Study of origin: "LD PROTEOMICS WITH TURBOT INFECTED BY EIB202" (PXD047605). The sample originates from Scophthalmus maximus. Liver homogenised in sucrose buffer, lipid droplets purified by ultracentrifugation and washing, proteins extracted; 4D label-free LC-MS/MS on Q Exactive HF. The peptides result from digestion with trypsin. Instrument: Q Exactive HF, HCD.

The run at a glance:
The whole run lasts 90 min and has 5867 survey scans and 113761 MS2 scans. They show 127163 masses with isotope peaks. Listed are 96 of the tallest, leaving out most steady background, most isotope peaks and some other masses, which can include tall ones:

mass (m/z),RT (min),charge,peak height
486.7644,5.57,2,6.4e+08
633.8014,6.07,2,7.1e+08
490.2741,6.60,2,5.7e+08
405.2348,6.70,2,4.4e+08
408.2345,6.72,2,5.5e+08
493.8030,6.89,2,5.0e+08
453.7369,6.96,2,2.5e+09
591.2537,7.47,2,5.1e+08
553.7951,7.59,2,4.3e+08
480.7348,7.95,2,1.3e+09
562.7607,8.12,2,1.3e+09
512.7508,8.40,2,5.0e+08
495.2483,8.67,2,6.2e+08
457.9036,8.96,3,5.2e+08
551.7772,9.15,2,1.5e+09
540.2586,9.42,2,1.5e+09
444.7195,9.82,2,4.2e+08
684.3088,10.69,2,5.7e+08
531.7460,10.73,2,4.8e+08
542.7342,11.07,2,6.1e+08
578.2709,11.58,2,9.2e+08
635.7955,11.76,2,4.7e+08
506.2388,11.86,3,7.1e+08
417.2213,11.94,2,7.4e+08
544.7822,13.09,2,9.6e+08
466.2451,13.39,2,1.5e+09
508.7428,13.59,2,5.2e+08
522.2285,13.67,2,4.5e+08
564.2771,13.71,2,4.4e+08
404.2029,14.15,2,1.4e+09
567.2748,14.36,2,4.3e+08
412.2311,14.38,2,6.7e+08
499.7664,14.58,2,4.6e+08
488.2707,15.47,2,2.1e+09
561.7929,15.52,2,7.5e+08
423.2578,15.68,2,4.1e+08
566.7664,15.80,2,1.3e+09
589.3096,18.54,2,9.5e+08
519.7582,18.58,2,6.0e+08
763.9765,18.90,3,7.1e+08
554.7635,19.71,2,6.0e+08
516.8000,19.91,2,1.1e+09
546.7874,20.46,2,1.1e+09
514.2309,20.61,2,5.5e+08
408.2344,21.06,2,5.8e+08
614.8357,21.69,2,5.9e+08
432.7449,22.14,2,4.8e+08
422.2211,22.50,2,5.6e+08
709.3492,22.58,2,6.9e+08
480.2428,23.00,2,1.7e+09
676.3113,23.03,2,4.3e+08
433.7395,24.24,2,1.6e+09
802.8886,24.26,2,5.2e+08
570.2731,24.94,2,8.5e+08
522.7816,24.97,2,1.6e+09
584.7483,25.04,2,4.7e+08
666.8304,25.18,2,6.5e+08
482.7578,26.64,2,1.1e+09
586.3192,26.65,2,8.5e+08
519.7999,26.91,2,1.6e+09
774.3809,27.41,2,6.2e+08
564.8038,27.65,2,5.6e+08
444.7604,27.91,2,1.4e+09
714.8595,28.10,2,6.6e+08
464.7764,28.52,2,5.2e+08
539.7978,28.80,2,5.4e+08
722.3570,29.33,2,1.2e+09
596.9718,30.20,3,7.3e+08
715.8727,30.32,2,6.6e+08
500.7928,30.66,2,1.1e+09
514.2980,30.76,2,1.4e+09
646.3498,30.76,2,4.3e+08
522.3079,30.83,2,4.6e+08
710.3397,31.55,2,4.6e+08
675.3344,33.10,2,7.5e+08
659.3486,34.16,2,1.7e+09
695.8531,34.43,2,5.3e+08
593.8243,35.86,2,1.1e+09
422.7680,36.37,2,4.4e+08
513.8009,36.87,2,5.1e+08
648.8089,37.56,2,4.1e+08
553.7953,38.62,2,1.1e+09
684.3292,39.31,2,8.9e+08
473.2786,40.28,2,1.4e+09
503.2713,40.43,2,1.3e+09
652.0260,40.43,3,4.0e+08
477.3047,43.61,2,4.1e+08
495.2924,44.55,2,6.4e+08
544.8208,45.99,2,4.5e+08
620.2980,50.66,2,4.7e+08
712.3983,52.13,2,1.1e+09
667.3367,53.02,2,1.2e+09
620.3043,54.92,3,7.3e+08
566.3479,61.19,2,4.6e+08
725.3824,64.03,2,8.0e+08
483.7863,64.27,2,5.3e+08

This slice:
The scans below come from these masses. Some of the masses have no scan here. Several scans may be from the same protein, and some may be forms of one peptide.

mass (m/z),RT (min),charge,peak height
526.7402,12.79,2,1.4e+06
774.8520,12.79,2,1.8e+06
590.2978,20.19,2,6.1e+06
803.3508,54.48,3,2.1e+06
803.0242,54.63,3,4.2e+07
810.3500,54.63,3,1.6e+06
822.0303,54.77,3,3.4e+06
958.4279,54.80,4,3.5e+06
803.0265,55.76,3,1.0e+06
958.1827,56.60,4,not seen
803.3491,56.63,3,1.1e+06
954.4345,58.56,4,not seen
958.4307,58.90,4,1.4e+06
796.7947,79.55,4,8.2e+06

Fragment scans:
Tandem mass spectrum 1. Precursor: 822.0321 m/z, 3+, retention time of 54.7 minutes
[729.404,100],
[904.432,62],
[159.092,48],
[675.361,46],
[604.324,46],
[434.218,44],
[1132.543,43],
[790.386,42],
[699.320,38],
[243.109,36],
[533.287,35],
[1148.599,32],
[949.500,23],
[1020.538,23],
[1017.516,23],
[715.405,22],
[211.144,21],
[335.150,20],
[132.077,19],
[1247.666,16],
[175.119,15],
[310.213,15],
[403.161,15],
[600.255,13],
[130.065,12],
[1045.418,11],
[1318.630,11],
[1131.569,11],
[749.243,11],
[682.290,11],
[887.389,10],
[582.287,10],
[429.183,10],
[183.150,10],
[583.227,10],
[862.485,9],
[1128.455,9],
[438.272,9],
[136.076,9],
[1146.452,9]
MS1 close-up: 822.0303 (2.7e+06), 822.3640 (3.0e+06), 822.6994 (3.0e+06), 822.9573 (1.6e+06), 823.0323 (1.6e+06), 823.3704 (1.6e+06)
Ions assigned:
175.119	y(1)+
335.150	y(2)+
434.218	y(3)+
533.287	y(4)+
604.324	y(5)+
675.361	y(6)+
790.386	y(7)+
904.432	y(8)+
1017.516	y(9)+
1132.543	y(10)+
1318.630	y(11)+
243.109	b(2)+
600.255	b(5)+
699.320	b(6)+
1045.418	b(9)+
583.227	b(5)-NH3+
682.290	b(6)-NH3+
1128.455	b(10)-H2O+
403.161	internal TWD
159.092	Imm-W
Top hit: (cam)-GQWGNVC(cam)GETWDLNDAAVVC(cam)R
How sure: 0.60
Next best: anything else (prob. 0.40)

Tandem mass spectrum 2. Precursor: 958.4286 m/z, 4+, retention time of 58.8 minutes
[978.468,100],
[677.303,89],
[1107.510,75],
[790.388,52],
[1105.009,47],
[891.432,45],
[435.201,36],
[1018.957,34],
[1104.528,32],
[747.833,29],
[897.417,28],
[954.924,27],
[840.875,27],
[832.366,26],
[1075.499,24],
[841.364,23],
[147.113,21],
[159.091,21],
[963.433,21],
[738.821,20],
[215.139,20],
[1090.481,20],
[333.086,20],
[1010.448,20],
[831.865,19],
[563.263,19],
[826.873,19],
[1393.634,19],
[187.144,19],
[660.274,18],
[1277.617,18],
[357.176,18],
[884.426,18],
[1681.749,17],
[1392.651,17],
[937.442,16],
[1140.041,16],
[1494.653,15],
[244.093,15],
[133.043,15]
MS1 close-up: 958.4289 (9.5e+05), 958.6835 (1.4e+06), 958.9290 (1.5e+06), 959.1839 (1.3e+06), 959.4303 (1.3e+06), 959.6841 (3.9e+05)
Ions assigned:
147.113	y(1)+
435.201	y(3)+
563.263	y(4)+
677.303	y(5)+
790.388	y(6)+
891.432	y(7)+
978.468	y(8)+
1107.510	y(9)+
1277.617	y(11)+
1392.651	y(12)+
841.364	y(14)++
215.139	b(2)+
1494.653	b(14)+
747.833	b(14)++
840.875	b(15)++
897.417	b(16)++
954.924	b(17)++
1018.957	b(18)++
1075.499	b(19)++
660.274	y(5)-NH3+
1090.481	y(9)-NH3+
738.821	b(14)-H2O++
831.865	b(15)-H2O++
832.366	b(15)-NH3++
1010.448	b(18)-NH3++
187.144	a(2)+
244.093	internal DQ
333.086	internal C(cam)N(deam)G
357.176	internal IDQ
133.043	Imm-C(cam)
159.091	Imm-W
Top hit: ITTM(ox)TEYGHGTGQTWIDQIEC(cam)N(deam)GLESTLNQC(cam)QK
How sure: 0.98
Next best: n/a

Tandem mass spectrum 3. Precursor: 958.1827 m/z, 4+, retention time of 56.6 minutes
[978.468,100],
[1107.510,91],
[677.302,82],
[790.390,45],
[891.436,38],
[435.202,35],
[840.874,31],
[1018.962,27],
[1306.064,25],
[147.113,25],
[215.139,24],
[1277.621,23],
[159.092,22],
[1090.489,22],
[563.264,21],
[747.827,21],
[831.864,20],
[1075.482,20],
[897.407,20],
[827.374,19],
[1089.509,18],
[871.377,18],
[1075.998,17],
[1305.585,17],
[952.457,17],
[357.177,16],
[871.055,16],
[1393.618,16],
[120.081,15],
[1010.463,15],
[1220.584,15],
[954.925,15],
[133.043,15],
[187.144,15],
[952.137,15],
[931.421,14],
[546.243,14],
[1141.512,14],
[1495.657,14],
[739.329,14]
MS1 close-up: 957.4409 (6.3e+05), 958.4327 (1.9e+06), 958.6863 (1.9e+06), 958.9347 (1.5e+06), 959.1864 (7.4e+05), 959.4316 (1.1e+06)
Compared with scan 2, this peptide measures about 0.98 Da lighter. The peaks in common include scan 2's y(3)+, y(4)+, y(5)+, y(6)+, y(7)+, y(8)+, y(9)+ and y(11)+.
Ions assigned:
147.113	y(1)+
435.202	y(3)+
563.264	y(4)+
677.302	y(5)+
790.390	y(6)+
891.436	y(7)+
978.468	y(8)+
1107.510	y(9)+
1220.584	y(10)+
1277.621	y(11)+
215.139	b(2)+
1393.618	b(13)+
747.827	b(14)++
840.874	b(15)++
897.407	b(16)++
954.925	b(17)++
1018.962	b(18)++
1075.482	b(19)++
1305.585	b(23)++
546.243	y(4)-NH3+
1089.509	y(9)-H2O+
1090.489	y(9)-NH3+
739.329	b(14)-NH3++
831.864	b(15)-H2O++
187.144	a(2)+
357.177	internal IDQ
133.043	Imm-C(cam)
159.092	Imm-W
Top hit: ITTM(ox)TEYGHGTGQTWIDQIEC(cam)NGLESTLNQC(cam)QK
How sure: 0.99
Next best: n/a

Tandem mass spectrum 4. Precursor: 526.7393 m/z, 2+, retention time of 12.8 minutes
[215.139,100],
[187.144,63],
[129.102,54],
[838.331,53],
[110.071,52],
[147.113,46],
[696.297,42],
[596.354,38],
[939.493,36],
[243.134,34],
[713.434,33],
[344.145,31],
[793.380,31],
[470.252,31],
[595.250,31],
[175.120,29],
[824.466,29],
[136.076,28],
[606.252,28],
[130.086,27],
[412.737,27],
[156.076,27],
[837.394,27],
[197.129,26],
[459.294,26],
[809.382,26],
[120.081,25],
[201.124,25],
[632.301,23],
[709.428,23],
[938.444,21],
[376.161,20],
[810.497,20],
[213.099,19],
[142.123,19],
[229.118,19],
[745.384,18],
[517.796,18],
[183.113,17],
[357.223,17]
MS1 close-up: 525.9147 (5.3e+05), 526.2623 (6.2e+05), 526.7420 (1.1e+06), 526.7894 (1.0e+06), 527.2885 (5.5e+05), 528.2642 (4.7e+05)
Ions assigned:
156.076	y(1)+
213.099	y(2)+
376.161	y(3)+
606.252	y(5)+
215.139	b(2)+
197.129	b(2)-H2O+
187.144	a(2)+
110.071	Imm-H
136.076	Imm-Y
Top hit: ITTMTEYGH
How sure: 0.99
Next best: n/a

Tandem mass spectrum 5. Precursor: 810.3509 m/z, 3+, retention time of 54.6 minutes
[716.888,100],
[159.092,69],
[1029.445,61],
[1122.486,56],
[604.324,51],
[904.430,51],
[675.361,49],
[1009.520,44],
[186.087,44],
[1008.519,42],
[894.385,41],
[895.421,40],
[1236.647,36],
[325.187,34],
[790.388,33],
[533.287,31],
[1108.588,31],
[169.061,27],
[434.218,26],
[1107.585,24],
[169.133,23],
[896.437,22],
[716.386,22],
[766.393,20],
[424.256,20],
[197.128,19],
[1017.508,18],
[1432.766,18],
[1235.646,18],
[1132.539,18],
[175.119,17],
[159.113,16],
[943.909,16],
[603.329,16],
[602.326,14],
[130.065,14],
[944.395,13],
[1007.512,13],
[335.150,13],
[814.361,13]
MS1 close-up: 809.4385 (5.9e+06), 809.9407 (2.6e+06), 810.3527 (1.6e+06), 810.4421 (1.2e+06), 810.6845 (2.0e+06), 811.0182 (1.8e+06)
Ions assigned:
175.119	y(1)+
335.150	y(2)+
434.218	y(3)+
533.287	y(4)+
604.324	y(5)+
675.361	y(6)+
790.388	y(7)+
904.430	y(8)+
1017.508	y(9)+
1132.539	y(10)+
814.361	y(14)++
943.909	y(16)++
1029.445	y(18)++
1122.486	y(19)++
186.087	b(2)+
169.061	b(2)-NH3+
159.092	Imm-W
Top hit: GQWGNVC(cam)GETWDLNDAAVVC(cam)R, carrying a sodium ion in place of a proton (+21.982 Da) at an undetermined site
How sure: 0.90
Next best: n/a

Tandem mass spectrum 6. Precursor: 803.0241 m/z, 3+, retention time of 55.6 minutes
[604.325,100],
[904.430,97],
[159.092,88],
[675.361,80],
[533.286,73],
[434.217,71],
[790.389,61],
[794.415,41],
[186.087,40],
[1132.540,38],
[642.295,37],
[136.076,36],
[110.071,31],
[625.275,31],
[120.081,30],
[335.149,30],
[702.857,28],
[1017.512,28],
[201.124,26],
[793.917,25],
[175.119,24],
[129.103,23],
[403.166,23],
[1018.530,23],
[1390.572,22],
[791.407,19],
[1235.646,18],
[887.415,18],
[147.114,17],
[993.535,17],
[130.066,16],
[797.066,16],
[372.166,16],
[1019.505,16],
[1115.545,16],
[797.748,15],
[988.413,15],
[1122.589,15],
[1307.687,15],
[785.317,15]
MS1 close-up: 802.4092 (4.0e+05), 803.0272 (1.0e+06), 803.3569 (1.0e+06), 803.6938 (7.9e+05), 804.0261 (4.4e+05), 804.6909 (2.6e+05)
Compared with scan 5, the neutral mass is about 21.98 Da lighter. Recurring here: scan 5's y(3)+, y(4)+, y(5)+, y(6)+, y(7)+, y(8)+, y(9)+ and y(10)+.
Ions assigned:
175.119	y(1)+
335.149	y(2)+
434.217	y(3)+
533.286	y(4)+
604.325	y(5)+
675.361	y(6)+
790.389	y(7)+
904.430	y(8)+
1017.512	y(9)+
1132.540	y(10)+
186.087	b(2)+
372.166	b(3)+
642.295	b(6)+
625.275	b(6)-NH3+
159.092	Imm-W
Top hit: GQWGNVC(cam)GETWDLNDAAVVC(cam)R
How sure: 0.99
Next best: n/a

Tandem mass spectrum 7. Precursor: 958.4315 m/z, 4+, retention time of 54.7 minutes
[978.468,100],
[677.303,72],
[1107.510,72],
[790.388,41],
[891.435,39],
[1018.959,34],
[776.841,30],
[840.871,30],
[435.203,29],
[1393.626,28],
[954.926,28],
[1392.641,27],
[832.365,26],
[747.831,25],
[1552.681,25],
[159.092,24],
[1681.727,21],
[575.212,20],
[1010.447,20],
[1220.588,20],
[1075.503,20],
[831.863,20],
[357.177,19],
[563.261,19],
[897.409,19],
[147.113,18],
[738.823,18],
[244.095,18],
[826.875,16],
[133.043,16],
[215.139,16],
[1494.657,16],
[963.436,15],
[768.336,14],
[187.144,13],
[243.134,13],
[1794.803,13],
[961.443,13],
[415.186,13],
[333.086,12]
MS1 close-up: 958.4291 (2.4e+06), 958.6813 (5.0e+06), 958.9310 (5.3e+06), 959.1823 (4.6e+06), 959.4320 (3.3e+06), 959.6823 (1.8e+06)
Same precursor as scan 2, but 4 min earlier. Shared peaks include scan 2's y(3)+, y(4)+, y(5)+, y(6)+, y(7)+, y(8)+, y(9)+ and y(12)+.
Ions assigned:
147.113	y(1)+
435.203	y(3)+
563.261	y(4)+
677.303	y(5)+
790.388	y(6)+
891.435	y(7)+
978.468	y(8)+
1107.510	y(9)+
1220.588	y(10)+
1392.641	y(12)+
1552.681	y(13)+
776.841	y(13)++
1681.727	y(14)+
1794.803	y(15)+
215.139	b(2)+
1494.657	b(14)+
747.831	b(14)++
840.871	b(15)++
897.409	b(16)++
954.926	b(17)++
1018.959	b(18)++
1075.503	b(19)++
961.443	y(8)-NH3+
768.336	y(13)-NH3++
738.823	b(14)-H2O++
831.863	b(15)-H2O++
832.365	b(15)-NH3++
1010.447	b(18)-NH3++
187.144	a(2)+
243.134	internal IE
244.095	internal DQ
333.086	internal C(cam)N(deam)G
357.177	internal IDQ
133.043	Imm-C(cam)
159.092	Imm-W
Top hit: ITTM(ox)TEYGHGTGQTWIDQIEC(cam)N(deam)GLESTLNQC(cam)QK
How sure: 0.95
Next best: n/a

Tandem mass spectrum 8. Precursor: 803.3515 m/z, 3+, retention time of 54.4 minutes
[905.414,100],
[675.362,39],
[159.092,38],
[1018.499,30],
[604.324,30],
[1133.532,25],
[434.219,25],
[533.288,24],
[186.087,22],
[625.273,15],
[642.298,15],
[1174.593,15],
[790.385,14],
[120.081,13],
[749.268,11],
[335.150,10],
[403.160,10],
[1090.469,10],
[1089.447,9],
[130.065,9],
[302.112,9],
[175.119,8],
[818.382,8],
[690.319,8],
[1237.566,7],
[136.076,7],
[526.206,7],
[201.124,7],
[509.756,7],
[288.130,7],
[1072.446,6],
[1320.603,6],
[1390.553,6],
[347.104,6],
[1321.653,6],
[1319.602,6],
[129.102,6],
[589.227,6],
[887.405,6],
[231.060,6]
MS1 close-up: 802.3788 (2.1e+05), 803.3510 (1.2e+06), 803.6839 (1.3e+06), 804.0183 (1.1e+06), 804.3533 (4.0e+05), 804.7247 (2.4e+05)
Against scan 6, this peptide measures about 0.98 Da heavier. Recurring here: that scan's b(6)+, y(1)+, y(2)+, y(3)+, y(4)+, y(5)+, y(6)+ and y(7)+. Moved by the same mass: scan 6's y(8)+ to 905.414, y(9)+ to 1018.499, y(10)+ to 1133.532.
Ions assigned:
175.119	y(1)+
335.150	y(2)+
434.219	y(3)+
533.288	y(4)+
604.324	y(5)+
675.362	y(6)+
790.385	y(7)+
905.414	y(8)+
1018.499	y(9)+
509.756	y(9)++
1133.532	y(10)+
1319.602	y(11)+
186.087	b(2)+
642.298	b(6)+
1089.447	b(10)+
1390.553	b(12)+
887.405	y(8)-H2O+
526.206	b(5)-NH3+
625.273	b(6)-NH3+
231.060	internal N(deam)D
302.112	internal WD
347.104	internal C(cam)GE
403.160	internal TWD
159.092	Imm-W
1320.603	y(11)+ M+1
Top hit: GQWGNVC(cam)GETWDLN(deam)DAAVVC(cam)R
How sure: 0.99
Next best: n/a

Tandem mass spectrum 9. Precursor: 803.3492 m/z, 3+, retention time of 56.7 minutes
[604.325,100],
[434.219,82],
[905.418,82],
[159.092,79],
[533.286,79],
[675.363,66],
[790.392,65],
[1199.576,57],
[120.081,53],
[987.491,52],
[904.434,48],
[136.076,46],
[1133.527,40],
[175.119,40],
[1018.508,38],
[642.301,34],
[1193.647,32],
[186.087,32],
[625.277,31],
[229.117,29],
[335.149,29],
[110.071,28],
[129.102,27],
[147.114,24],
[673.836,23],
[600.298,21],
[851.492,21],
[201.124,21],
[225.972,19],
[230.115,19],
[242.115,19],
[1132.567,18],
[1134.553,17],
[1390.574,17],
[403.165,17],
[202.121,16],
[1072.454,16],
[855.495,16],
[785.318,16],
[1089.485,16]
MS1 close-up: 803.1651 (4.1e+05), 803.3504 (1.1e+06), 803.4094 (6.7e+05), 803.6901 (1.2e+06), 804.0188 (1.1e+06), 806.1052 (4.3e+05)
The same precursor as scan 8, but 2 min later. Shared peaks include that scan's y(3)+, y(4)+, y(5)+, y(6)+, y(7)+, y(8)+, y(9)+ and y(10)+.
Ions assigned:
175.119	y(1)+
335.149	y(2)+
434.219	y(3)+
533.286	y(4)+
604.325	y(5)+
675.363	y(6)+
790.392	y(7)+
905.418	y(8)+
1018.508	y(9)+
1133.527	y(10)+
186.087	b(2)+
642.301	b(6)+
625.277	b(6)-NH3+
201.124	internal DL-CO
229.117	internal DL
403.165	internal TWD
159.092	Imm-W
Top hit: GQWGNVC(cam)GETWDLN(deam)DAAVVC(cam)R
How sure: 0.98
Next best: n/a

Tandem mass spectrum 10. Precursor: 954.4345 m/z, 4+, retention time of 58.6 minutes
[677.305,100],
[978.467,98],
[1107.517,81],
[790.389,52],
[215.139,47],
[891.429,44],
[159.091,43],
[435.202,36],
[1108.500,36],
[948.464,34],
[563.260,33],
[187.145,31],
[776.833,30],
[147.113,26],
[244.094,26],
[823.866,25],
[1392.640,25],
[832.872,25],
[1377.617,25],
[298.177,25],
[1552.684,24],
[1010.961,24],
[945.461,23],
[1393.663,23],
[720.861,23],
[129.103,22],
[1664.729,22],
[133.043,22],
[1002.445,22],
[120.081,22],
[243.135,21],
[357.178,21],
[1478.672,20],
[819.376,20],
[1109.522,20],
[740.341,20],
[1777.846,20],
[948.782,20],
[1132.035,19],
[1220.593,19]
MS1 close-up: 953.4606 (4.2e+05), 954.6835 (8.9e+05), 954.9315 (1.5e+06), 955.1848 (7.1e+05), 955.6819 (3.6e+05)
Compared with scan 2, the neutral mass is about 15.98 Da lighter. Recurring here: that scan's y(1)+, y(3)+, y(4)+, y(6)+, y(7)+, y(8)+, y(9)+ and y(12)+. Moved by the same mass, divided by the ion's charge: that scan's b(14)+ to 1478.672, b(15)++ to 832.872, b(18)++ to 1010.961.
Ions assigned:
147.113	y(1)+
435.202	y(3)+
563.260	y(4)+
790.389	y(6)+
891.429	y(7)+
978.467	y(8)+
1107.517	y(9)+
1220.593	y(10)+
1392.640	y(12)+
1552.684	y(13)+
776.833	y(13)++
215.139	b(2)+
677.305	b(6)+
1377.617	b(13)+
1478.672	b(14)+
1664.729	b(15)+
832.872	b(15)++
1777.846	b(16)+
1010.961	b(18)++
1132.035	b(20)++
129.103	y(1)-H2O+
298.177	b(3)-H2O+
823.866	b(15)-H2O++
1002.445	b(18)-NH3++
187.145	a(2)+
243.135	internal IE
244.094	internal DQ
357.178	internal IDQ
133.043	Imm-C(cam)
159.091	Imm-W
Top hit: ITTMTEYGHGTGQTWIDQIEC(cam)N(deam)GLESTLNQC(cam)QK
How sure: 0.90
Next best: n/a

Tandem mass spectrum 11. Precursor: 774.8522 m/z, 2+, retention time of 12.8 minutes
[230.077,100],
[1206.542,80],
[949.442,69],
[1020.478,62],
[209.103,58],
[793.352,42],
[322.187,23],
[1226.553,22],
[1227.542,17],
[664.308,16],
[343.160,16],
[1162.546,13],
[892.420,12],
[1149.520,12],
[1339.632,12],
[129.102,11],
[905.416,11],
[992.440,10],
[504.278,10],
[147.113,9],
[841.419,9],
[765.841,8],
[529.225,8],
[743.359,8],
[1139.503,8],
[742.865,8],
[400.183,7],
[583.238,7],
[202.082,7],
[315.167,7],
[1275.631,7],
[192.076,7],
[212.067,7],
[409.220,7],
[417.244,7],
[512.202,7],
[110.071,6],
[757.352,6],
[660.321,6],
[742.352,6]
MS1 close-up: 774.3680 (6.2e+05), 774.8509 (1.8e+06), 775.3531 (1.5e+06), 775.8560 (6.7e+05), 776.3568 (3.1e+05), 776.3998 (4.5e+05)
Ions assigned:
147.113	y(1)+
417.244	y(4)+
504.278	y(5)+
664.308	y(6)+
793.352	y(7)+
892.420	y(8)+
949.442	y(9)+
1020.478	y(10)+
1149.520	y(11)+
1206.542	y(12)+
660.321	y(13)++
230.077	b(2)+
343.160	b(3)+
400.183	b(4)+
529.225	b(5)+
129.102	y(1)-H2O+
212.067	b(2)-H2O+
512.202	b(5)-NH3+
583.238	b(6)-NH3+
202.082	a(2)+
315.167	a(3)+
765.841	p-H2O++
Top hit: DNIGEAGVEC(cam)SGNVK
How sure: 0.99
Next best: n/a

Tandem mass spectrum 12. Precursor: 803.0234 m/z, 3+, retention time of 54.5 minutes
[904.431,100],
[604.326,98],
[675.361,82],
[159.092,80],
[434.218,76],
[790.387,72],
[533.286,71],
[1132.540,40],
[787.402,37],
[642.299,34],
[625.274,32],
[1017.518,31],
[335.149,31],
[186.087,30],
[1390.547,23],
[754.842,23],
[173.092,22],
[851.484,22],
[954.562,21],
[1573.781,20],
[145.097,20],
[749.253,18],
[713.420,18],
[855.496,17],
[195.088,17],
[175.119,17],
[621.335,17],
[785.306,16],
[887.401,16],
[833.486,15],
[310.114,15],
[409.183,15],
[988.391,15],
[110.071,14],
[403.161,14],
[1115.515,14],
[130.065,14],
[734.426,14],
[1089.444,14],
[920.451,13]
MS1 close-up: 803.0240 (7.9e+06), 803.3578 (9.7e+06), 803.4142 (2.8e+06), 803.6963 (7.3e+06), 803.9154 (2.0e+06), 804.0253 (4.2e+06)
The same precursor as scan 6. Shared peaks include scan 6's y(3)+, y(4)+, y(5)+, y(6)+, y(7)+, y(8)+, y(9)+ and y(10)+.
Ions assigned:
175.119	y(1)+
335.149	y(2)+
434.218	y(3)+
533.286	y(4)+
604.326	y(5)+
675.361	y(6)+
790.387	y(7)+
904.431	y(8)+
1017.518	y(9)+
1132.540	y(10)+
186.087	b(2)+
642.299	b(6)+
988.391	b(9)+
1089.444	b(10)+
1390.547	b(12)+
887.401	y(8)-NH3+
1115.515	y(10)-NH3+
625.274	b(6)-NH3+
785.306	b(7)-NH3+
403.161	internal TWD
159.092	Imm-W
Top hit: GQWGNVC(cam)GETWDLNDAAVVC(cam)R
How sure: 0.99
Next best: n/a
Probable second peptide in the scan: GHDVLVLVPENSLLIHDSASYK, charge 3, m/z 802.76; its peaks: b(2)+ 195.088, b(3)+ 310.114, b(4)+ 409.183, b(6)+ 621.335, b(8)+ 833.486, y(8)+ 920.451, y(14)+ 1573.781

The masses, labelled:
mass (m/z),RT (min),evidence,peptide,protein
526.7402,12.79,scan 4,ITTMTEYGH,Soluble scavenger receptor cysteine-rich domain-containing protein SSC5D (A0A2U9CTD0)
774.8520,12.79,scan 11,DNIGEAGVEC(cam)SGNVK,Soluble scavenger receptor cysteine-rich domain-containing protein SSC5D (A0A2U9CTD0)
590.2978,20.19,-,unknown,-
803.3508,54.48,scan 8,GQWGNVC(cam)GETWDLN(deam)DAAVVC(cam)R,Soluble scavenger receptor cysteine-rich domain-containing protein SSC5D (A0A2U9CTD0)
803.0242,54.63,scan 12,GQWGNVC(cam)GETWDLNDAAVVC(cam)R,Soluble scavenger receptor cysteine-rich domain-containing protein SSC5D (A0A2U9CTD0)
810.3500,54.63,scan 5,GQWGNVC(cam)GETWDLNDAAVVC(cam)R with a sodium ion in place of a proton (+21.982 Da); the site is not settled,Soluble scavenger receptor cysteine-rich domain-containing protein SSC5D (A0A2U9CTD0)
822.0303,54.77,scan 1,(cam)-GQWGNVC(cam)GETWDLNDAAVVC(cam)R (uncertain),"Soluble scavenger receptor cysteine-rich domain-containing protein SSC5D (A0A2U9CTD0), if the peptide is right"
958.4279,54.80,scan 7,ITTM(ox)TEYGHGTGQTWIDQIEC(cam)N(deam)GLESTLNQC(cam)QK,Soluble scavenger receptor cysteine-rich domain-containing protein SSC5D (A0A2U9CTD0)
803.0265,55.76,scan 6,GQWGNVC(cam)GETWDLNDAAVVC(cam)R,Soluble scavenger receptor cysteine-rich domain-containing protein SSC5D (A0A2U9CTD0)
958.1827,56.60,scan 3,ITTM(ox)TEYGHGTGQTWIDQIEC(cam)NGLESTLNQC(cam)QK,Soluble scavenger receptor cysteine-rich domain-containing protein SSC5D (A0A2U9CTD0)
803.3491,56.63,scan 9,GQWGNVC(cam)GETWDLN(deam)DAAVVC(cam)R,Soluble scavenger receptor cysteine-rich domain-containing protein SSC5D (A0A2U9CTD0)
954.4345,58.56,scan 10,ITTMTEYGHGTGQTWIDQIEC(cam)N(deam)GLESTLNQC(cam)QK,Soluble scavenger receptor cysteine-rich domain-containing protein SSC5D (A0A2U9CTD0)
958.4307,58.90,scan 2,ITTM(ox)TEYGHGTGQTWIDQIEC(cam)N(deam)GLESTLNQC(cam)QK,Soluble scavenger receptor cysteine-rich domain-containing protein SSC5D (A0A2U9CTD0)
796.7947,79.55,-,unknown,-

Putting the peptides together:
- Scans 2, 3, 4, 5, 6, 7, 8, 9, 10, 11 and 12: 4 peptides of Soluble scavenger receptor cysteine-rich domain-containing protein SSC5D (SMAX5B_008157, A0A2U9CTD0). These scans cover residues 851-865, 883-903 and 913-945 of its 1497 residues. Scan 1 may belong here too.